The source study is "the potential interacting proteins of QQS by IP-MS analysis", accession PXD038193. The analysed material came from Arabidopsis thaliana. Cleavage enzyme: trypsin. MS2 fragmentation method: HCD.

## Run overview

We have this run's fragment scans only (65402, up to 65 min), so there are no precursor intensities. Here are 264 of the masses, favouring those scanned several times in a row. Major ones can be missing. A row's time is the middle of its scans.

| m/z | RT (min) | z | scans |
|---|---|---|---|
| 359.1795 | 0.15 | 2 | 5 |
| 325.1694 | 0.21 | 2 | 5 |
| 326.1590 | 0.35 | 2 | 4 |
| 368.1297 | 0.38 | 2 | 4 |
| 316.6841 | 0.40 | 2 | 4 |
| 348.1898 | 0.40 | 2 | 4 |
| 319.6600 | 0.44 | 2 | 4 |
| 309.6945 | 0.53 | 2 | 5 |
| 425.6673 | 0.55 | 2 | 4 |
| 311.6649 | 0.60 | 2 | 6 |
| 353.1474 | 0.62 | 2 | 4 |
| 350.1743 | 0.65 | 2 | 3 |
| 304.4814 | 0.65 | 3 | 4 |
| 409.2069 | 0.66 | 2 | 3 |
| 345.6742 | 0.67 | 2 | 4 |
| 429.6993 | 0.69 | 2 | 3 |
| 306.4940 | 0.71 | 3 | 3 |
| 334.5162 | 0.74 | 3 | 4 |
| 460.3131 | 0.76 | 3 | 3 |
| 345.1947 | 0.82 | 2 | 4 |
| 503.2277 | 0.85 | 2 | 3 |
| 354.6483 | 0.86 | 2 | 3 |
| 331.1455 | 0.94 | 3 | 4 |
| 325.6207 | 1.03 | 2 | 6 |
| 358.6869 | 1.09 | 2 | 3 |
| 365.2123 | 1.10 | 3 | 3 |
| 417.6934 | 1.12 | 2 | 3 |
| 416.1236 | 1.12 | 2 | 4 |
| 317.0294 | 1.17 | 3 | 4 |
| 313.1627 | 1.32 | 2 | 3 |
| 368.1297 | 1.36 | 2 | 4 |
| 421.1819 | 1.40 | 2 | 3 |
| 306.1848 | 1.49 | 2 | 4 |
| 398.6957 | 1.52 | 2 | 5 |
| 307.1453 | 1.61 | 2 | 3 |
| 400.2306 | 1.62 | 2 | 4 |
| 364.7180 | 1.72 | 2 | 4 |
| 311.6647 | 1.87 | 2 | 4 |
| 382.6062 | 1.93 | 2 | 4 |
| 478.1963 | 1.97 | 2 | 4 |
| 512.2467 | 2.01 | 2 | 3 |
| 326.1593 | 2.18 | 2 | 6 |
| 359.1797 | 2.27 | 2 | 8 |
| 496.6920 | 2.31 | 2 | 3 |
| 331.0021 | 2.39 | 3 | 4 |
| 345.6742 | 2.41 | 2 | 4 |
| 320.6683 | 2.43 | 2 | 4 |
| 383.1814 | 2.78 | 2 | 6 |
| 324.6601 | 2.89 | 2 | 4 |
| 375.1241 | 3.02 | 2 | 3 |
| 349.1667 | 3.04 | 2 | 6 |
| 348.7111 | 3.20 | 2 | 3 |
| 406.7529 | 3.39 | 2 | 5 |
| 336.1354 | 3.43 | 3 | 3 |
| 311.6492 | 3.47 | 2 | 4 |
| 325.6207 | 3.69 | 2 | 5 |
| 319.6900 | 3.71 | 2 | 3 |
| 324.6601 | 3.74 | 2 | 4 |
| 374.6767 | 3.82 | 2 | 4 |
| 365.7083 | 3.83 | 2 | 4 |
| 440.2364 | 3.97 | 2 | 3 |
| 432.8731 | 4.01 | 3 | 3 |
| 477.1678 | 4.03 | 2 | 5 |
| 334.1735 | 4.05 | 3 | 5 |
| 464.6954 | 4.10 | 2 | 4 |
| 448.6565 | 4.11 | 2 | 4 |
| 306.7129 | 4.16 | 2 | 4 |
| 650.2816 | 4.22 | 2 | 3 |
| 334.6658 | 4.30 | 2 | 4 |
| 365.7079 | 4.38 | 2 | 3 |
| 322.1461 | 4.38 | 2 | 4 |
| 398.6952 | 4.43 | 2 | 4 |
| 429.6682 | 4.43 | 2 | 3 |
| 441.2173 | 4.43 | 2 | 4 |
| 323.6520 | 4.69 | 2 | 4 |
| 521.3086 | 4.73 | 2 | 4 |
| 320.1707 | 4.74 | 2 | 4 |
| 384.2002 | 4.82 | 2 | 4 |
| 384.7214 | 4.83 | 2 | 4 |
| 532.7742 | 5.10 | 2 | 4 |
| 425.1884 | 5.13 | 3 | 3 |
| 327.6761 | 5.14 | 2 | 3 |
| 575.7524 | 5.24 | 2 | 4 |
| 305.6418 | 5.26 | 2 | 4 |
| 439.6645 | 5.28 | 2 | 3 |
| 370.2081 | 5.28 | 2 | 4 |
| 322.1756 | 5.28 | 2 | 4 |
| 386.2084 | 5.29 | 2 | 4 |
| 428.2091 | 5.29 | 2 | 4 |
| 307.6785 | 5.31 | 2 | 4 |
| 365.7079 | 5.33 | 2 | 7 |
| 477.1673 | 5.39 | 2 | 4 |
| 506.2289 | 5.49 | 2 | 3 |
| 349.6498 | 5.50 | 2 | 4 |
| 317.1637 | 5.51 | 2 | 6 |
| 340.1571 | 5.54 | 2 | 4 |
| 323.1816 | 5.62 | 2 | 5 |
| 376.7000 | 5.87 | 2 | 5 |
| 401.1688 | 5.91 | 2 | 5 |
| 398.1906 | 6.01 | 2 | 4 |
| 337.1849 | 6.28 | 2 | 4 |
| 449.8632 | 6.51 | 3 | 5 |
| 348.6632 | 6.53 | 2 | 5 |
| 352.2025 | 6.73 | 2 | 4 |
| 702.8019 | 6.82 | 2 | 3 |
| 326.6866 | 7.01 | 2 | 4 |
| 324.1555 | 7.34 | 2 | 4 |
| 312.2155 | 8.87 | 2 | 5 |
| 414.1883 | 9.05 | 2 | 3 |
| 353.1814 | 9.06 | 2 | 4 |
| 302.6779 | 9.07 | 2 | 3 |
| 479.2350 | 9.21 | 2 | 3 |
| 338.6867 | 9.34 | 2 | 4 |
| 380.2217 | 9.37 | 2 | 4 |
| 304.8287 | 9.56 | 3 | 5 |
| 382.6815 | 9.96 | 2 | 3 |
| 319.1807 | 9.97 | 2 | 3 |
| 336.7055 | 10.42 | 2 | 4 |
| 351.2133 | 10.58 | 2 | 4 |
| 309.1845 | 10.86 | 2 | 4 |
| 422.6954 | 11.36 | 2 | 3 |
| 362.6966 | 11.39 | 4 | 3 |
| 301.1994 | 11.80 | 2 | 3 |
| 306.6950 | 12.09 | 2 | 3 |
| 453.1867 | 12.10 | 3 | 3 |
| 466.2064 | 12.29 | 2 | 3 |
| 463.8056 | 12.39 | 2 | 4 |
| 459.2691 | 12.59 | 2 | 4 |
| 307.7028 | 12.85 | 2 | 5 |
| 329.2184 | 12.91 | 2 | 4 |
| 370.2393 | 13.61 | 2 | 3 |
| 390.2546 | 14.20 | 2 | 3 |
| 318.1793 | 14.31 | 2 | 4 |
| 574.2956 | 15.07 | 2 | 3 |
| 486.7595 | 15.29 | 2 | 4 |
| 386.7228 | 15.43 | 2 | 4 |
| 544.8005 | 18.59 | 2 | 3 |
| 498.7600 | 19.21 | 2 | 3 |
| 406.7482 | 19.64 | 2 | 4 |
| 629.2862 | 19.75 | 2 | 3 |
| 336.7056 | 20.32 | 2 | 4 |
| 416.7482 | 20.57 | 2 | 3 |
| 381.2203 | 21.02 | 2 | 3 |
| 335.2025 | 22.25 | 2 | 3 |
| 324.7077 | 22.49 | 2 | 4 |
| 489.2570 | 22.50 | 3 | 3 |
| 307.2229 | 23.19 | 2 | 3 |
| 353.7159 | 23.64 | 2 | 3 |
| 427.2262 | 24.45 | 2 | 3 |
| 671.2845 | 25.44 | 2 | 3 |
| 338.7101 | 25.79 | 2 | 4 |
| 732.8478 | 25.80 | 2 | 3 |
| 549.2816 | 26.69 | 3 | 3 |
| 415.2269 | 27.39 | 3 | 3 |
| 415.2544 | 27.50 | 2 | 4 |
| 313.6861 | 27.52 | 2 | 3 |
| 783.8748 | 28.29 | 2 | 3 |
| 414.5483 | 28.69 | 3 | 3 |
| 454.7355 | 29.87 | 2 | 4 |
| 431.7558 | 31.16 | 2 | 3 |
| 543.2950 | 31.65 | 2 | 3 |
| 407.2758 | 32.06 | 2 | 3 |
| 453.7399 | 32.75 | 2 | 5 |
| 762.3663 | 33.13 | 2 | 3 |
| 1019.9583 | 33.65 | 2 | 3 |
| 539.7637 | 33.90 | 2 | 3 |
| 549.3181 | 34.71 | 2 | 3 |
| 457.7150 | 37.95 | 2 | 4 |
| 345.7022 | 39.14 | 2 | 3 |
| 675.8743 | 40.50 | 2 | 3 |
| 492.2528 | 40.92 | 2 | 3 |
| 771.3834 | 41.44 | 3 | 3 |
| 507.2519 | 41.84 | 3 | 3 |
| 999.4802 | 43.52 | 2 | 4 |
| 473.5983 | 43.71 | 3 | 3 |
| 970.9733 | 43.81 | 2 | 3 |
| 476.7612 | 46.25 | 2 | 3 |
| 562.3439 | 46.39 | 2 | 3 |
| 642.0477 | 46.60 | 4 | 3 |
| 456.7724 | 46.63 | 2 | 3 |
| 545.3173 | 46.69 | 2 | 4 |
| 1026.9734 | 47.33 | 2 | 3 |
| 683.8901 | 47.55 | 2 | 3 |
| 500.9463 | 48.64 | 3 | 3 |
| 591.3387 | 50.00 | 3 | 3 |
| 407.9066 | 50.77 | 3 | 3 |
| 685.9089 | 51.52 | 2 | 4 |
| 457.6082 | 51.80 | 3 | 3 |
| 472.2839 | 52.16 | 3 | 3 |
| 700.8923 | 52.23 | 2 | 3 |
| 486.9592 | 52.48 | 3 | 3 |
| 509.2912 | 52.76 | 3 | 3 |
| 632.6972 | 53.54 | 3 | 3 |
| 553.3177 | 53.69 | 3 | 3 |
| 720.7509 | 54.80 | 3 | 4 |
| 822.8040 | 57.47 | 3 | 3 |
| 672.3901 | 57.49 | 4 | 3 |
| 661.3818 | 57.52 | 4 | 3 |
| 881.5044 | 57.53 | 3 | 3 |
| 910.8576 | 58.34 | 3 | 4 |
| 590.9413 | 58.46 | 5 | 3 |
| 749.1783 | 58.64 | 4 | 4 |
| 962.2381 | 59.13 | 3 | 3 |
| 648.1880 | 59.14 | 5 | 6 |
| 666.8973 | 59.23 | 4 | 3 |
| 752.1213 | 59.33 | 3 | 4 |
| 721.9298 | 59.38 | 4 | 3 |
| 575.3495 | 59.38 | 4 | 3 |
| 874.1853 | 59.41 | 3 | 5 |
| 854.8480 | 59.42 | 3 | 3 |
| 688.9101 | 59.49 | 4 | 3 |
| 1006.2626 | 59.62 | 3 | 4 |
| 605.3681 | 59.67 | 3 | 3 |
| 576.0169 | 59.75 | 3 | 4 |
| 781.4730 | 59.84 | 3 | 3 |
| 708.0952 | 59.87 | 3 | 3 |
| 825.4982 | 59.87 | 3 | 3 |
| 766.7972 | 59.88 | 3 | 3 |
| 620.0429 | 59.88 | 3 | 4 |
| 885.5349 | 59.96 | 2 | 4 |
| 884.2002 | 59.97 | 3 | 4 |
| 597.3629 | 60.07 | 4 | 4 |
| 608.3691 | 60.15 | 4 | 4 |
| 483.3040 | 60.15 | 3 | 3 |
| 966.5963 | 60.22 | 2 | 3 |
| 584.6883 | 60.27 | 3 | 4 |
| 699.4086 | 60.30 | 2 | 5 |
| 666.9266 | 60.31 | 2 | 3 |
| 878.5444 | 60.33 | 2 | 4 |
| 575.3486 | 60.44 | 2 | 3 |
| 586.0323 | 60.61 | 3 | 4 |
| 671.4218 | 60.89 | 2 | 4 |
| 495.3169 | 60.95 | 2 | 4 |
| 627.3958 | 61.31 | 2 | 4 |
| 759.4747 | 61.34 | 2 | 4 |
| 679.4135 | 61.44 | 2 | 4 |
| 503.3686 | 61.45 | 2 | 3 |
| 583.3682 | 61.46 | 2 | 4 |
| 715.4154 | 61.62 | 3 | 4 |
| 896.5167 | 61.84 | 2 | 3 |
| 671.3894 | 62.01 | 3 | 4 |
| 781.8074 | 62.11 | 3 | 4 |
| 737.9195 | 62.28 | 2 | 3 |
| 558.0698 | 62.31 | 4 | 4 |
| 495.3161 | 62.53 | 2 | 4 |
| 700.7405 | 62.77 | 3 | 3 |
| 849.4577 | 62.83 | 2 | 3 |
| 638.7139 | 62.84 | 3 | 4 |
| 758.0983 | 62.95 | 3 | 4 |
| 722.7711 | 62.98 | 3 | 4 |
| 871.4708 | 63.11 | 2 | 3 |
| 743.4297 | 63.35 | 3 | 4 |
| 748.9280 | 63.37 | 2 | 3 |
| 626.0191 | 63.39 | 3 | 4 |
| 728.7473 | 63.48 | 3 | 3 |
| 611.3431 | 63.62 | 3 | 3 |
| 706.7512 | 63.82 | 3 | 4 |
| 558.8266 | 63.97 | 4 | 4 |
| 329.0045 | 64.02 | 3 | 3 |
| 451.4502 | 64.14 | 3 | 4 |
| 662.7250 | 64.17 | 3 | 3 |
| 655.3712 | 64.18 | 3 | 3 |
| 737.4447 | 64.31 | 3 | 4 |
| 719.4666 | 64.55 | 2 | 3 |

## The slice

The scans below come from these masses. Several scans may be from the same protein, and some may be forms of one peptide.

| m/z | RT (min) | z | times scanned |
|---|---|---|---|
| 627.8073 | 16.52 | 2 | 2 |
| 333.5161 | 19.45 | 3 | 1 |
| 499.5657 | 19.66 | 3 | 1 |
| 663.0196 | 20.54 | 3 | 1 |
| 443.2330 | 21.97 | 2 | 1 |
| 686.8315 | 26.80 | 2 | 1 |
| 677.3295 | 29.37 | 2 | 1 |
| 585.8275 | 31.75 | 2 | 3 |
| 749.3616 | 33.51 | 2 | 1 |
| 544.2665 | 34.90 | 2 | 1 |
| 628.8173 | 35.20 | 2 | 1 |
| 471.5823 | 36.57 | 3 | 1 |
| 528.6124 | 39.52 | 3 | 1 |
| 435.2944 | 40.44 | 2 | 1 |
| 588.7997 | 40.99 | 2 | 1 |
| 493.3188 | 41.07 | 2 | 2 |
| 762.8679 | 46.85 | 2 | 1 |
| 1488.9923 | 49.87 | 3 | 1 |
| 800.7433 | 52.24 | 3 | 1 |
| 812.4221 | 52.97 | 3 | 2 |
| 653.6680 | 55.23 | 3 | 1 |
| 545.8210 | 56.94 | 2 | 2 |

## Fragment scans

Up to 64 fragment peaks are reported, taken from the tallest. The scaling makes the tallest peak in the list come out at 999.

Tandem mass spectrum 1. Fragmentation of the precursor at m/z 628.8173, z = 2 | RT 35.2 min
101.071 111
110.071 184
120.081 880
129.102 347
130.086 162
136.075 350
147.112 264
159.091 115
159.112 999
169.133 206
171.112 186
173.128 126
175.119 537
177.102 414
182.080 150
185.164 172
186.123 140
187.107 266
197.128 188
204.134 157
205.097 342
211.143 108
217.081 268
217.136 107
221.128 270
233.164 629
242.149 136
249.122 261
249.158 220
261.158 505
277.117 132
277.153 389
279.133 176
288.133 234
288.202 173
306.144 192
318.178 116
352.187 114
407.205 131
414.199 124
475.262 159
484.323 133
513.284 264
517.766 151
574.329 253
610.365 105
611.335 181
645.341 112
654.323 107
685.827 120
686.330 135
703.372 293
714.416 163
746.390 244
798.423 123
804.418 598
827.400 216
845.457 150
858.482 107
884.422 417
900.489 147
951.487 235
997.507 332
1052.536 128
Annotation: {"y1": 175.12, "y4": 475.26, "y5": 574.33, "y6": 703.37, "y6(2+)": 352.19, "y7": 804.42, "y8": 951.49, "y9": 1052.54, "b2": 205.10, "b3": 306.14, "y9-H2O(2+)": 517.77, "b3-H2O": 288.13, "a2": 177.10, "imm F": 120.08}
Possible sequences:
1. GFTFTEVNSVR	0.99
From: Transcriptional corepressor LEUNIG (LUG, Q9FUY2)

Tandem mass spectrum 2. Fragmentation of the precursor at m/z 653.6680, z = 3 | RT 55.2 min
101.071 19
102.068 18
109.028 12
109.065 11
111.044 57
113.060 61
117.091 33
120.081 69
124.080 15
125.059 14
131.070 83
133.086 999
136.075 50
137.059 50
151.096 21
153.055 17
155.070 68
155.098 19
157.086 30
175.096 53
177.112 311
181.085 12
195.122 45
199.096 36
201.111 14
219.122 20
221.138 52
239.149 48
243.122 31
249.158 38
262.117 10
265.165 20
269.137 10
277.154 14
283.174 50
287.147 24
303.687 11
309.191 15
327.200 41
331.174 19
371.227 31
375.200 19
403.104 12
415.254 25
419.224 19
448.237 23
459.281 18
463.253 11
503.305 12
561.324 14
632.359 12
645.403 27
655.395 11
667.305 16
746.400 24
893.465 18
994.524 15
Annotation: {"y4": 448.24, "y5": 561.32, "y6": 632.36, "y7": 746.40, "y8": 893.47, "y9": 994.52, "b2": 277.15, "b5": 667.31, "a2": 249.16, "imm Q": 101.07, "imm F": 120.08, "imm Y": 136.08}
Possible sequences:
1. YLENFVQATFNALTAEK	0.90
From: Probable phosphoglucomutase, cytoplasmic 1 (At1g23190, O49299)

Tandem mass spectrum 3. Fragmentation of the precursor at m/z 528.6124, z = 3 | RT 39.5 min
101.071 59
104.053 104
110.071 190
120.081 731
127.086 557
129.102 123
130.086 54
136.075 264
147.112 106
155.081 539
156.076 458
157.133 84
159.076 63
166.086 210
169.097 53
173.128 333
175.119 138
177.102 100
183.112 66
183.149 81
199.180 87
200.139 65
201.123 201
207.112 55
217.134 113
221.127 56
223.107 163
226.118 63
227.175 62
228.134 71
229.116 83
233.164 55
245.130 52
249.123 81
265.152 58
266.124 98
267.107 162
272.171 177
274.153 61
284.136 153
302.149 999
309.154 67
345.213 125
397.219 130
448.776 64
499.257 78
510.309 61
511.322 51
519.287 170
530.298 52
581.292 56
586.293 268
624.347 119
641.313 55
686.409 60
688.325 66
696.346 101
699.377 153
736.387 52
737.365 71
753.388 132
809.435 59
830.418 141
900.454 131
Annotation: {"y1": 175.12, "y2": 272.17, "y5": 586.29, "y6": 699.38, "y7": 830.42, "b2": 201.12, "b2-H2O": 183.11, "a2": 173.13, "imm Q": 101.07, "imm M": 104.05}
Possible sequences:
1. SINPQTIMLGQEPR	0.99
From: 26S proteasome non-ATPase regulatory subunit 14 homolog (RPN11, Q9LT08)

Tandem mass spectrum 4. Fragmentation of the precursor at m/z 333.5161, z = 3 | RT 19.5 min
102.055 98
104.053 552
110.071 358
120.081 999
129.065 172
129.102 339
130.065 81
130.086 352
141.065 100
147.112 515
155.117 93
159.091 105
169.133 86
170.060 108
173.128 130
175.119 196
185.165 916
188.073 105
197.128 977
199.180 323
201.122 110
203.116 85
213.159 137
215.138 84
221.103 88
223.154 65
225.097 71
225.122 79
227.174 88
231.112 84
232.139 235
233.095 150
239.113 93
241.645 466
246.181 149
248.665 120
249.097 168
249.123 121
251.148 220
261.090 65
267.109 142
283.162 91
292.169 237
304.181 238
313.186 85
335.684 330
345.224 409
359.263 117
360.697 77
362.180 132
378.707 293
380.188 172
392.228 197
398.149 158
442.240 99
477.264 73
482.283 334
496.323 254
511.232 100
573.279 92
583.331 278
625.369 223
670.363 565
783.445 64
Annotation: {"y1": 147.11, "y2": 246.18, "y3": 359.26, "y4": 496.32, "y4(2+)": 248.67, "y5": 625.37, "y5(2+)": 313.19, "y6(2+)": 378.71, "y1-H2O": 129.10, "y1-NH3": 130.09, "y5-H2O(2+)": 304.18, "b2-H2O": 225.12, "a1": 102.06, "a2": 215.14, "int MEH": 398.15, "int LMEH": 511.23, "imm M": 104.05, "imm H": 110.07}
Possible sequences:
1. ELMEHLVK	0.99
From: Probable phosphoglucomutase, cytoplasmic 1 (At1g23190, O49299)

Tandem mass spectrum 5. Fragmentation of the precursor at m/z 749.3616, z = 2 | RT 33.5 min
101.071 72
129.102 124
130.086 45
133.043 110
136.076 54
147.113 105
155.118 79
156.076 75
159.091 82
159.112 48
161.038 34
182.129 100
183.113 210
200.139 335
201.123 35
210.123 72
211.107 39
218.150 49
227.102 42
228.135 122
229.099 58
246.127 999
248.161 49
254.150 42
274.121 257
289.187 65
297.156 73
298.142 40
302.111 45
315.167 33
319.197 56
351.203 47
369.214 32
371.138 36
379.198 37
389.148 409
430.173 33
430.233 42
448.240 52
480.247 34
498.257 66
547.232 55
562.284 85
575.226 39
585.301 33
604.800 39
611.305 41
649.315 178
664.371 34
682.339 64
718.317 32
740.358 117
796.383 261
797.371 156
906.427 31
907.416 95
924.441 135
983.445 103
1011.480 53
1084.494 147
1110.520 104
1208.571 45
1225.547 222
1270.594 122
Annotation: {"y1": 147.11, "y2": 248.16, "y3": 319.20, "y4": 448.24, "y5": 611.31, "y6": 682.34, "y7": 797.37, "y8": 983.45, "y9": 1084.49, "y11": 1270.59, "b2": 228.14, "b3": 315.17, "y1-H2O": 129.10, "y1-NH3": 130.09, "y4-H2O": 430.23, "b2-H2O": 210.12, "b2-NH3": 211.11, "b3-H2O": 297.16, "b3-NH3": 298.14, "b5-NH3": 498.26, "a1": 101.07, "a2": 200.14, "precursor-H2O(2+)": 740.36, "imm Y": 136.08, "imm W": 159.09}
Possible sequences:
1. QVSVTWDAYEATK	0.99
From: UDP-glucose 6-dehydrogenase 4 (UGD4, Q9FM01)
Another precursor seems to contribute: C[+57.0215]IDWQFSGSEAAK [z=2] - y2 218.15, b2 274.12, y3 289.19, b3 389.15, y6 562.28, b4 575.23, y7 649.32, y8 796.38, y9 924.44, y10 1110.52, y11 1225.55

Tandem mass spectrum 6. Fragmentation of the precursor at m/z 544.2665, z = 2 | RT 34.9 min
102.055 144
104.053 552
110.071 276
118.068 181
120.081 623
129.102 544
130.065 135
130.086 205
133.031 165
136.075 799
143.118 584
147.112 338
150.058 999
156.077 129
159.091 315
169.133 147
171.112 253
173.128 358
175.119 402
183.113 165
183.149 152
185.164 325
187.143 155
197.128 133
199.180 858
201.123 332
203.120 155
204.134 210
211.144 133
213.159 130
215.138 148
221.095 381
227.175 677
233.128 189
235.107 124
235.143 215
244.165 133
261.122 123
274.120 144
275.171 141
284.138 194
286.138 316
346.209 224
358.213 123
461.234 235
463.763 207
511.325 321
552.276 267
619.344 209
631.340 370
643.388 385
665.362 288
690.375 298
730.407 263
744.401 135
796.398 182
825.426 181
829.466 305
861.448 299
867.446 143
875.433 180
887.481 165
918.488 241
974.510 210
Annotation: {"y1": 150.06, "y2": 221.10, "b2": 215.14, "b5": 552.28, "b6": 665.36, "b7": 796.40, "y3-H2O": 274.12, "b2-H2O": 197.13, "a2": 187.14, "imm E": 102.06, "imm M": 104.05, "imm H": 110.07}
Possible sequences:
1. TIHEALMAAM	0.99
From: hypothetical protein (AN1_LOCUS8576, A0A5S9X0A3)

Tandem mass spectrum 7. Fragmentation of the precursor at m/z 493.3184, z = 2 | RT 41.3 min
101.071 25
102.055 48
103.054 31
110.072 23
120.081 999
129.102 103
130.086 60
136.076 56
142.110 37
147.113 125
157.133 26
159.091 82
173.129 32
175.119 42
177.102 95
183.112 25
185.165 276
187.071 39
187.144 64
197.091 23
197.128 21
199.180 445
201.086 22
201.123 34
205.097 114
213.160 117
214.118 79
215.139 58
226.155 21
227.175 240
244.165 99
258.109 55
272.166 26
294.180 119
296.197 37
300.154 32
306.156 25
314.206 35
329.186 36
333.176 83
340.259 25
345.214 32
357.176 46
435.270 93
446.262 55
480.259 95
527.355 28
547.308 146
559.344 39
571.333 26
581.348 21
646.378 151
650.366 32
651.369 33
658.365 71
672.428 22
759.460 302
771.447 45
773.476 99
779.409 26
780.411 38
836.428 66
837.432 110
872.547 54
Annotation: {"y1": 147.11, "y3": 333.18, "y4": 446.26, "y5": 547.31, "y6": 646.38, "y7": 759.46, "y8": 872.55, "b2": 227.18, "b3": 340.26, "y1-H2O": 129.10, "y1-NH3": 130.09, "a2": 199.18, "int LVT-H2O": 296.20, "int LGE": 300.15, "int LVT": 314.21, "imm E": 102.06}
Possible sequences:
1. LLLVTLGEK	0.99
From: Probable fructokinase-1 (At2g31390, Q9SID0) (or a close relative)
Another precursor seems to contribute: FGEAVWFK [z=2] - b2 205.10, y2 294.18, y3 480.26, y5 650.37, y6 779.41, y7 836.43

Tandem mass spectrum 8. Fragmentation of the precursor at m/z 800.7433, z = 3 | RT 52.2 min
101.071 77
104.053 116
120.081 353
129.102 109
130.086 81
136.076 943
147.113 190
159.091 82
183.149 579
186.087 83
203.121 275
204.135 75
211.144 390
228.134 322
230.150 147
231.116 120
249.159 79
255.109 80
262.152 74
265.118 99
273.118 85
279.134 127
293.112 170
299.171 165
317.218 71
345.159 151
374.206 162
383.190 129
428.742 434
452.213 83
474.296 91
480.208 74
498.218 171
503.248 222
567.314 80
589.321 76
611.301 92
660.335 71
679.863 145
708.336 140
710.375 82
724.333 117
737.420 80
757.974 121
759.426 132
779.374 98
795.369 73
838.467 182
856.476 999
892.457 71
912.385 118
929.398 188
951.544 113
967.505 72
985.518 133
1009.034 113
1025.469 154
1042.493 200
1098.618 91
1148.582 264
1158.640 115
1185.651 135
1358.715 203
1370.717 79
Annotation: {"y1": 147.11, "y4": 474.30, "y5": 589.32, "y7": 759.43, "y8": 856.48, "y8(2+)": 428.74, "y9": 985.52, "y10": 1148.58, "y12": 1358.72, "y12(2+)": 679.86, "b2": 228.13, "b3": 299.17, "b9": 1042.49, "y1-H2O": 129.10, "y1-NH3": 130.09, "y8-H2O": 838.47, "y9-H2O": 967.51, "y16-H2O(2+)": 892.46, "b8-NH3": 912.39, "b9-NH3": 1025.47, "int LP-CO": 183.15, "int NA": 186.09, "int LP": 211.14, "int YE-CO": 265.12, "int YE": 293.11, "int PIY": 374.21, "int PGLD": 383.19, "int PGLDD": 498.22, "int PIYE": 503.25, "int PGLDDI": 611.30, "imm Q": 101.07, "imm Y": 136.08, "imm W": 159.09}
Possible sequences:
1. INAWNSDQLPIYEPGLDDIVK	0.99
From: UDP-glucose 6-dehydrogenase 4 (UGD4, Q9FM01)

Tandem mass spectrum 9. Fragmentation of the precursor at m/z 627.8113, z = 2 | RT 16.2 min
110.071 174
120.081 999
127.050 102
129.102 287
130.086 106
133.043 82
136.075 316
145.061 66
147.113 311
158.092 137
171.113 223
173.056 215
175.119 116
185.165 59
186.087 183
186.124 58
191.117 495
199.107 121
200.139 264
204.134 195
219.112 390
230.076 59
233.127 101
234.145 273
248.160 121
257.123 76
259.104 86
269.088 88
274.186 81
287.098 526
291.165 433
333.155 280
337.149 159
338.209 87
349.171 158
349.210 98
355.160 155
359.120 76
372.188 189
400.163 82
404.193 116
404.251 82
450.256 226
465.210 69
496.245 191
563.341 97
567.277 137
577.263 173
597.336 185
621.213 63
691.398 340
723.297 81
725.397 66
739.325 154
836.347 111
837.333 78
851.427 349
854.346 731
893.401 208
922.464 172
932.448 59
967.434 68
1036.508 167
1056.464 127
Annotation: {"y1": 147.11, "y2": 248.16, "y3": 349.21, "y4": 450.26, "y5": 563.34, "y7": 691.40, "y8": 851.43, "y9": 922.46, "y10": 1036.51, "b2": 219.11, "b3": 333.16, "b4": 404.19, "y1-H2O": 129.10, "y1-NH3": 130.09, "a2": 191.12, "int ANA": 257.12, "imm F": 120.08, "imm C(cam)": 133.04}
Possible sequences:
1. FANAC[+57.0215]GAITTTK	0.99
From: Probable fructokinase-1 (At2g31390, Q9SID0) (or a close relative)

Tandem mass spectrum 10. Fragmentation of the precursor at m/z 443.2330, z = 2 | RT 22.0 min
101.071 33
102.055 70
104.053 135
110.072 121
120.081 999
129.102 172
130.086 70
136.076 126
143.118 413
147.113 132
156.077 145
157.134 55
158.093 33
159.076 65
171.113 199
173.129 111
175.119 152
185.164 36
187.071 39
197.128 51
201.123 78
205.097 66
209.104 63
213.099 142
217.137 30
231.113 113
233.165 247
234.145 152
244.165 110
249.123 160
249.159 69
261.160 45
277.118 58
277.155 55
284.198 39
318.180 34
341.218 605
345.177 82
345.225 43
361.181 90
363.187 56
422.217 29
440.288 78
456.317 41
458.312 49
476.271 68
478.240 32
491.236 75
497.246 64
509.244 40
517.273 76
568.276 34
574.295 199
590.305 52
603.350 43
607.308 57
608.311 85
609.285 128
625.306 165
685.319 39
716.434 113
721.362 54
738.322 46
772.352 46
Annotation: {"y1": 156.08, "y2": 213.10, "y6": 497.25, "y6(2+)": 249.12, "y7": 568.28, "y8": 625.31, "b2": 261.16, "b3": 318.18, "a2": 233.17, "imm H": 110.07, "imm F": 120.08}
Possible sequences:
1. IFGAGGGLGH	0.60
From: 26S proteasome non-ATPase regulatory subunit 14 homolog (RPN11, Q9LT08), if the peptide is right

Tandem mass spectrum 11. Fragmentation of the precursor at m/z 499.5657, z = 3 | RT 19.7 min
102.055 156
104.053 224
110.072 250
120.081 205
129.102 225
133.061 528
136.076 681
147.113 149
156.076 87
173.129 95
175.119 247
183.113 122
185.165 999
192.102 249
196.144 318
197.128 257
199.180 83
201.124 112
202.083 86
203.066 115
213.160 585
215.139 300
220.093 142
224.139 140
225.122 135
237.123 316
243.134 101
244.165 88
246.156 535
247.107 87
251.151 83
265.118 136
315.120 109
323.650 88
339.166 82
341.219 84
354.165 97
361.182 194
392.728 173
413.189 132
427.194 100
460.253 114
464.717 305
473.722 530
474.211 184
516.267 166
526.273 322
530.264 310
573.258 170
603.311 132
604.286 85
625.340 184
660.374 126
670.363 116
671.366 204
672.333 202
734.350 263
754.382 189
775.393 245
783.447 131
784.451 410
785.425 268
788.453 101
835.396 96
Annotation: {"y1": 133.06, "y2": 220.09, "b2": 251.15, "b5(2+)": 323.65, "b8(2+)": 473.72, "b9(2+)": 530.26, "y2-H2O": 202.08, "y2-NH3": 203.07, "b8-H2O(2+)": 464.72, "imm E": 102.06, "imm M": 104.05, "imm H": 110.07}
Possible sequences:
1. HLEEHVSNLMSSN	0.99
From: 26S proteasome non-ATPase regulatory subunit 14 homolog (RPN11, Q9LT08)

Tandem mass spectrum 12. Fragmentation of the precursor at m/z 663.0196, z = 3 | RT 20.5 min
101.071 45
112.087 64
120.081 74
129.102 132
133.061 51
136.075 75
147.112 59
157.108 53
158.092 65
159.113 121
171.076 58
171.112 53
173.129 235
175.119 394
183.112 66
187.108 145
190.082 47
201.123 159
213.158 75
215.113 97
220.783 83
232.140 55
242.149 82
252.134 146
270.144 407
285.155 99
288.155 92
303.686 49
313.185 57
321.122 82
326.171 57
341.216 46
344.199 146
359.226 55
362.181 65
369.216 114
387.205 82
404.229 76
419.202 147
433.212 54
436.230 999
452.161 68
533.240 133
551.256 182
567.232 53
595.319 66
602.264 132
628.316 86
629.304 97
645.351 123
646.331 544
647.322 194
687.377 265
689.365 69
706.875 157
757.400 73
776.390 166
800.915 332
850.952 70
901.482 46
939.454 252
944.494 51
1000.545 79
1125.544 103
Annotation: {"y1": 175.12, "y7": 687.38, "y10": 1000.55, "y14(2+)": 706.88, "y15(2+)": 757.40, "y16(2+)": 800.92, "y19(2+)": 944.49, "b2": 187.11, "b3": 288.16, "y1-H2O": 157.11, "y1-NH3": 158.09, "b3-H2O": 270.14, "b4-H2O": 369.22, "a2": 159.11, "int PID": 326.17, "imm Q": 101.07, "imm R-NH3": 112.09}
Possible sequences:
1. VSTVSTSPIDGQKPGTSGLR	0.90
From: Probable phosphoglucomutase, cytoplasmic 1 (At1g23190, O49299)

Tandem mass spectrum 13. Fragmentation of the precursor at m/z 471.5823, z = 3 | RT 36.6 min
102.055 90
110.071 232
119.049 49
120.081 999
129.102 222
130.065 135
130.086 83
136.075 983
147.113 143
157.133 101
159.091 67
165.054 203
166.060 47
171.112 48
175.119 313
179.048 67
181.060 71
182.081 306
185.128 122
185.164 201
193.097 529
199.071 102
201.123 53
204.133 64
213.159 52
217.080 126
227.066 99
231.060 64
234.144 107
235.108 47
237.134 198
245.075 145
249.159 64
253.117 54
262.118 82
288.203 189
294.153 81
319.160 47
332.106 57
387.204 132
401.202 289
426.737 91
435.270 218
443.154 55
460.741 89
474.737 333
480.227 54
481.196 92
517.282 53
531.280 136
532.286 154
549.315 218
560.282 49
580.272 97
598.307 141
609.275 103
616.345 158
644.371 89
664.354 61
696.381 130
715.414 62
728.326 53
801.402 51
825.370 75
Annotation: {"y1": 182.08, "y2": 253.12, "b2": 185.13, "b8": 801.40, "b8(2+)": 401.20, "b9(2+)": 474.74, "b10(2+)": 531.28, "y2-H2O": 235.11, "a2": 157.13, "imm E": 102.06, "imm H": 110.07, "imm F": 120.08, "imm Y": 136.08}
Possible sequences:
1. IAAHEAAHFLVAY	0.99
From: hypothetical protein (AN1_LOCUS8576, A0A5S9X0A3)

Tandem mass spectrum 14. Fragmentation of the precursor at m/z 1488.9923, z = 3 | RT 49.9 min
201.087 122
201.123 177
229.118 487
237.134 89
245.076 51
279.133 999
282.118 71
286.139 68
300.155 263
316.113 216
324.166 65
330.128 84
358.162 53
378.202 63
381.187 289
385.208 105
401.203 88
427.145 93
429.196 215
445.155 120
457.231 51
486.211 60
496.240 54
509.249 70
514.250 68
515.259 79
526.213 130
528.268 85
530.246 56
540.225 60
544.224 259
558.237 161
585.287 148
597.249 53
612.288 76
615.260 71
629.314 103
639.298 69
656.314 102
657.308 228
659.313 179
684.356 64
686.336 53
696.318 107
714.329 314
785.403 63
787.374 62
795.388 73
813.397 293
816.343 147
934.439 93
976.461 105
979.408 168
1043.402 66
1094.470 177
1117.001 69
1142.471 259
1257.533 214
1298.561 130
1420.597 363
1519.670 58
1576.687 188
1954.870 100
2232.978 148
Annotation: no assignments
Possible sequences: no peptide assigned

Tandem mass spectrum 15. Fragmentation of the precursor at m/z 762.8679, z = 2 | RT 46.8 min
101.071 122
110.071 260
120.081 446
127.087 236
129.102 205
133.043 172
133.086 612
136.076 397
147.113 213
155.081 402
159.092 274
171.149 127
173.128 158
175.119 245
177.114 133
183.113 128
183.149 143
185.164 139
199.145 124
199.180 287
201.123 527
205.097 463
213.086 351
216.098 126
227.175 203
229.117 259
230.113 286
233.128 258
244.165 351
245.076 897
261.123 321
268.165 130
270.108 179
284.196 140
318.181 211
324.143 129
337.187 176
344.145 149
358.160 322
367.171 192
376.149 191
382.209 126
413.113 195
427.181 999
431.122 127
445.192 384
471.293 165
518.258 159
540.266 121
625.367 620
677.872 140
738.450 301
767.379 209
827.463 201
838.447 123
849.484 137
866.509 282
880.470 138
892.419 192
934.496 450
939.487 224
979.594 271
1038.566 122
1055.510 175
Annotation: {"y2": 230.11, "y3": 367.17, "y6": 767.38, "y7": 880.47, "b2": 229.12, "b3": 344.15, "y2-NH3": 213.09, "a2": 201.12, "imm H": 110.07, "imm W": 159.09}
Possible sequences:
1. IDDETALTLWHPN	0.65
From: Probable fructokinase-1 (At2g31390, Q9SID0), if the peptide is right

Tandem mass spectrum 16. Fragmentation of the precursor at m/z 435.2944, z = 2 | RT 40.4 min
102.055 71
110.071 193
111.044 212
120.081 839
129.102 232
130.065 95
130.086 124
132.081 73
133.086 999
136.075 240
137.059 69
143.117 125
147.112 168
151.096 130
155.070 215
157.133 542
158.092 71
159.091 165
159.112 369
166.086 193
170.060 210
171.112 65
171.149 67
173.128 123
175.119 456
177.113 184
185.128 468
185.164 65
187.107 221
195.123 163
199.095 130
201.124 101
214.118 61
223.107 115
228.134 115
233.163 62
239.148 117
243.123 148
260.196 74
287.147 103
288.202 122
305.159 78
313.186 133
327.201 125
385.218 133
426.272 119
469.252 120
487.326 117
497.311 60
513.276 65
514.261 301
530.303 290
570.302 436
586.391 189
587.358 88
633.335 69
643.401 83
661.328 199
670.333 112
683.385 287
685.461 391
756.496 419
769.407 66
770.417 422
Annotation: {"y1": 147.11, "y2": 260.20, "y4": 487.33, "y5": 586.39, "y6": 685.46, "y7": 756.50, "b2": 185.13, "b5": 497.31, "y1-H2O": 129.10, "y1-NH3": 130.09, "a2": 157.13, "int VVN": 313.19, "int VNL": 327.20, "int VVNL": 426.27}
Possible sequences:
1. IAVVNLLK	0.99
From: Aspartokinase 1, chloroplastic (AK1, Q9LYU8)

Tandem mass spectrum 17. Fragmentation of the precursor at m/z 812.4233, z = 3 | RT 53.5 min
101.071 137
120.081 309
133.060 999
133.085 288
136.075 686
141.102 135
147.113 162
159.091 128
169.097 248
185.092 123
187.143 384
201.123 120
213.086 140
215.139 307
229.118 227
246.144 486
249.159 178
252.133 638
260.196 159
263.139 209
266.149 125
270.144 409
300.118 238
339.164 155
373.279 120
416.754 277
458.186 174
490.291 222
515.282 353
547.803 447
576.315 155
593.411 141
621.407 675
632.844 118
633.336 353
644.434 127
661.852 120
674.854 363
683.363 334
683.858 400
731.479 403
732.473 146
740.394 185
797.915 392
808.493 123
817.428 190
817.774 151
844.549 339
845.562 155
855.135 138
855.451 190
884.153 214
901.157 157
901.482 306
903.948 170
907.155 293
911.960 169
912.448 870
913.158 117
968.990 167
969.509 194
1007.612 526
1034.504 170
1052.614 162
Annotation: {"y1": 147.11, "y2": 260.20, "y3": 373.28, "y3(2+)": 187.14, "y6": 644.43, "y8": 844.55, "y9": 1007.61, "b5": 458.19, "imm Q": 101.07, "imm Y": 136.08}
Possible sequences:
1. ASPDSPTLDTSEQVYISSLALLK	0.90
From: 26S proteasome non-ATPase regulatory subunit 14 homolog (RPN11, Q9LT08)

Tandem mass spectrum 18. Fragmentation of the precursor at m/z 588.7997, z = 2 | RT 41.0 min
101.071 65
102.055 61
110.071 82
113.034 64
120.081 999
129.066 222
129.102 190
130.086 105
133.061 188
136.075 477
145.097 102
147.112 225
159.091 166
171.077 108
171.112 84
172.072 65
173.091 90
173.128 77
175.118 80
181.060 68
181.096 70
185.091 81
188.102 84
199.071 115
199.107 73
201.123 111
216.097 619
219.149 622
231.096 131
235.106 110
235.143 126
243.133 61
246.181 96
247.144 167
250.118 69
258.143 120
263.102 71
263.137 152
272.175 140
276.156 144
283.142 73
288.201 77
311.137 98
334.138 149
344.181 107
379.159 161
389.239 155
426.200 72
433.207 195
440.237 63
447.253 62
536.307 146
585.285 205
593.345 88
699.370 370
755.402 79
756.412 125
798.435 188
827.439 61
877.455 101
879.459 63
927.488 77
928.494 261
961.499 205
Annotation: {"y1": 147.11, "y2": 276.16, "y3": 389.24, "y4": 536.31, "y5": 699.37, "y6": 798.44, "y7": 961.50, "b2": 216.10, "b3": 379.16, "y1-H2O": 129.10, "y1-NH3": 130.09, "y2-H2O": 258.14, "b2-NH3": 199.07, "a2": 188.10, "int YV-CO": 235.14, "int LE": 243.13, "int YV": 263.14, "int YF-CO": 283.14, "int YF": 311.14, "int YVY": 426.20, "imm E": 102.06, "imm F": 120.08, "imm Y": 136.08}
Possible sequences:
1. TNYVYFLEK	0.99
From: Tapetum-specific methyltransferase 1 (TSM1, Q9C9W4)

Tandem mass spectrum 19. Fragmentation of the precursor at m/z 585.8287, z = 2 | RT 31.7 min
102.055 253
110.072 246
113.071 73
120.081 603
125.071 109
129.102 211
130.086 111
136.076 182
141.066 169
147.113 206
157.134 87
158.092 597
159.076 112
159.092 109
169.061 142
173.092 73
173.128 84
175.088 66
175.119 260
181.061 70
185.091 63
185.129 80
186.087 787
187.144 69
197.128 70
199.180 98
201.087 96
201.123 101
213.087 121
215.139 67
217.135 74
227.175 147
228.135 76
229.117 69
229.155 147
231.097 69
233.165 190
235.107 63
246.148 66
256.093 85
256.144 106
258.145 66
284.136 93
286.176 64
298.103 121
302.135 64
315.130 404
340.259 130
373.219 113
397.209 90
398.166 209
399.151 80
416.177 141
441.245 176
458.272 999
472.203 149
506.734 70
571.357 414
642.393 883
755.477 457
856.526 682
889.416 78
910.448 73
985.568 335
Annotation: {"y1": 175.12, "y4": 458.27, "y5": 571.36, "y6": 642.39, "y7": 755.48, "y8": 856.53, "y9": 985.57, "b2": 186.09, "b3": 315.13, "b4": 416.18, "y4-NH3": 441.25, "b2-NH3": 169.06, "b3-NH3": 298.10, "b4-H2O": 398.17, "b4-NH3": 399.15, "a2": 158.09, "int LA-CO": 157.13, "int AE-CO": 173.09, "int PS": 185.09, "int LA": 185.13, "int TL-CO": 187.14, "int TL-H2O": 197.13, "int AE": 201.09, "int ET-H2O": 213.09, "int TL": 215.14, "int ET": 231.10, "int TLA": 286.18, "int AET": 302.14, "imm E": 102.06}
Possible sequences:
1. NAETLAIPSVR	0.99
From: hypothetical protein (AN1_LOCUS8576, A0A5S9X0A3)

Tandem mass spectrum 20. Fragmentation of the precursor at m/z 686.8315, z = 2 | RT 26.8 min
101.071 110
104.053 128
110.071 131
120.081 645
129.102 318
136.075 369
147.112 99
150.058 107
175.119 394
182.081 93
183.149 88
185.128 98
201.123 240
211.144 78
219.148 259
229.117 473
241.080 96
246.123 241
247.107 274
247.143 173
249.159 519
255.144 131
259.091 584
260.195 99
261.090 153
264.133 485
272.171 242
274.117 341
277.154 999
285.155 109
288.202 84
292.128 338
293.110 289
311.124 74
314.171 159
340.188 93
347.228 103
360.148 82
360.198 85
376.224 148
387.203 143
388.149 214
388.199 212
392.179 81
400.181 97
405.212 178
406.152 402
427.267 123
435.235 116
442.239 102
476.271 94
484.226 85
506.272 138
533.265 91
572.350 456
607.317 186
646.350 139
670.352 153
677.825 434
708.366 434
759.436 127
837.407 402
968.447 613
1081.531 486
Annotation: {"y1": 175.12, "y2": 272.17, "y3": 435.24, "y4": 506.27, "y5": 607.32, "y6": 708.37, "y7": 837.41, "y8": 968.45, "y9": 1081.53, "b2": 292.13, "b3": 405.21, "y2-NH3": 255.14, "b2-H2O": 274.12, "b3-H2O": 387.20, "a1": 101.07, "a2": 264.13, "precursor-H2O(2+)": 677.83, "imm M": 104.05, "imm Y": 136.08}
Possible sequences:
1. QYIMETTAYPR	0.99
From: Tapetum-specific methyltransferase 1 (TSM1, Q9C9W4)

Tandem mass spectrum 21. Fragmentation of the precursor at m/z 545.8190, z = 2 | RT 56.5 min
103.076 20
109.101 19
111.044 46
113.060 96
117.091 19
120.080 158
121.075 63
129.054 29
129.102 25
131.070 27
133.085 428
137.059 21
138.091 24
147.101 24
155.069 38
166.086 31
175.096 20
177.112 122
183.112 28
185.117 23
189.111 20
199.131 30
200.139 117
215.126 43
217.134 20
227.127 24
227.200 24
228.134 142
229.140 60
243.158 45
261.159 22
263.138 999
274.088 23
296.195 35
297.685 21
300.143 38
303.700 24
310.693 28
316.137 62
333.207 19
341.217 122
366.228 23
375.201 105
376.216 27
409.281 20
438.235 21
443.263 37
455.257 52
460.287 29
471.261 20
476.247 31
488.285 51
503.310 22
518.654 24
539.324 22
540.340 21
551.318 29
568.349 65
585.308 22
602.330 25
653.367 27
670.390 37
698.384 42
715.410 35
Annotation: {"y1": 166.09, "y2": 263.14, "b2": 228.13, "b3": 341.22, "b4": 455.26, "b5": 568.35, "b6": 715.41, "b4-NH3": 438.24, "b5-NH3": 551.32, "b6-NH3": 698.38, "a2": 200.14, "int LF": 261.16, "int NLF": 375.20, "int INLF": 488.29, "imm F": 120.08}
Possible sequences:
1. NLINLFIPF	0.99
From: DNA-directed RNA polymerase subunit alpha (rpoA, P56762)

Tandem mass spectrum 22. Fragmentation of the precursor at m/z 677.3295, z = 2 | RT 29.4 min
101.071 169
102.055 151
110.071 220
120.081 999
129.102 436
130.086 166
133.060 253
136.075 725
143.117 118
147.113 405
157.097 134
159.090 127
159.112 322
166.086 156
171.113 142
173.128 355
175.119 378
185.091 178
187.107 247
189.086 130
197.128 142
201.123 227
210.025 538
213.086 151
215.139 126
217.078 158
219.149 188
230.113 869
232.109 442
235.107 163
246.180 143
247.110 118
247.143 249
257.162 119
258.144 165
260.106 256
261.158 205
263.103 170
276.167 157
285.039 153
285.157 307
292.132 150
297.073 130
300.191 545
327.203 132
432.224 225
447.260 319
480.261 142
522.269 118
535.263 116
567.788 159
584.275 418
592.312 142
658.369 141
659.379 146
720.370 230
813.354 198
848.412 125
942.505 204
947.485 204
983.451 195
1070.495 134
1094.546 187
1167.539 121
Annotation: {"y1": 147.11, "y5": 592.31, "y6": 720.37, "b2": 263.10, "y1-H2O": 129.10, "y1-NH3": 130.09, "y2-H2O": 257.16, "y2-NH3": 258.14, "a2": 235.11, "a3": 292.13, "imm Q": 101.07, "imm F": 120.08}
Possible sequences:
1. FDGSNIQSMVQK	0.90
From: hypothetical protein (AT9943_LOCUS11069, A0A7G2EQ97)

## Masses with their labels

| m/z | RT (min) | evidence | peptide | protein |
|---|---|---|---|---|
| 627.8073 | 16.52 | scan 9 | FANAC[+57.0215]GAITTTK | At2g31390 (or a close relative) |
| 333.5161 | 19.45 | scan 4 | ELMEHLVK | At1g23190 |
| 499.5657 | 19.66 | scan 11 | HLEEHVSNLMSSN | RPN11 |
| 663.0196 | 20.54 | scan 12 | VSTVSTSPIDGQKPGTSGLR | At1g23190 |
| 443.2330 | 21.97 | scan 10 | IFGAGGGLGH (uncertain) | RPN11, if the peptide is right |
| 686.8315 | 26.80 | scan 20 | QYIMETTAYPR | TSM1 |
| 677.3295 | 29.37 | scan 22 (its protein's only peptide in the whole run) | FDGSNIQSMVQK | hypothetical protein (A0A7G2EQ97) (rests on one peptide) |
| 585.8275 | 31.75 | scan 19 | NAETLAIPSVR | hypothetical protein (A0A5S9X0A3) |
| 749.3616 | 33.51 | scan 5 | QVSVTWDAYEATK | UGD4 |
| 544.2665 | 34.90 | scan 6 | TIHEALMAAM | hypothetical protein (A0A5S9X0A3) |
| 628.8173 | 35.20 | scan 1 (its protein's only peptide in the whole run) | GFTFTEVNSVR | LUG (rests on one peptide) |
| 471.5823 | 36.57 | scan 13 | IAAHEAAHFLVAY | hypothetical protein (A0A5S9X0A3) |
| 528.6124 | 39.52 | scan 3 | SINPQTIMLGQEPR | RPN11 |
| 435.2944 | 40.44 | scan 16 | IAVVNLLK | AK1 |
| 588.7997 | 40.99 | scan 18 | TNYVYFLEK | TSM1 |
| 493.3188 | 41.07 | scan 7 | LLLVTLGEK | At2g31390 (or a close relative) |
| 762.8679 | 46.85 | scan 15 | IDDETALTLWHPN (uncertain) | At2g31390, if the peptide is right |
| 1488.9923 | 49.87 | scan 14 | unknown | - |
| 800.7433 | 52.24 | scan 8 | INAWNSDQLPIYEPGLDDIVK | UGD4 |
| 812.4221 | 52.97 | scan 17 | ASPDSPTLDTSEQVYISSLALLK | RPN11 |
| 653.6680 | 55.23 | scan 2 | YLENFVQATFNALTAEK | At1g23190 |
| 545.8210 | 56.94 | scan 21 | NLINLFIPF | rpoA |

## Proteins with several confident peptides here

- Scans 2, 4 and 12: 3 peptides of Probable phosphoglucomutase, cytoplasmic 1 (At1g23190, O49299). These scans cover residues 5-24, 35-51 and 460-467 of its 583 residues.
- Scans 3, 11 and 17: 3 peptides of 26S proteasome non-ATPase regulatory subunit 14 homolog (RPN11, Q9LT08). These scans cover residues 17-39, 161-174 and 282-294 of its 308 residues. Scan 10 may belong here too.
- Scans 5 and 8: 2 peptides of UDP-glucose 6-dehydrogenase 4 (UGD4, Q9FM01). These scans cover residues 39-59 and 399-411 of its 480 residues.
- Scans 6, 13 and 19: 3 peptides of hypothetical protein (AN1_LOCUS8576, A0A5S9X0A3). These scans cover residues 108-118, 189-201 and 307-316 of its 333 residues.
- Scans 7 and 9: 2 peptides of Probable fructokinase-1 (At2g31390, Q9SID0). These scans cover residues 229-237 and 294-305 of its 325 residues. Each could also come from a close relative. Scan 15 may belong here too.
- Scans 18 and 20: 2 peptides of Tapetum-specific methyltransferase 1 (TSM1, Q9C9W4). These scans cover residues 18-28 and 154-162 of its 233 residues.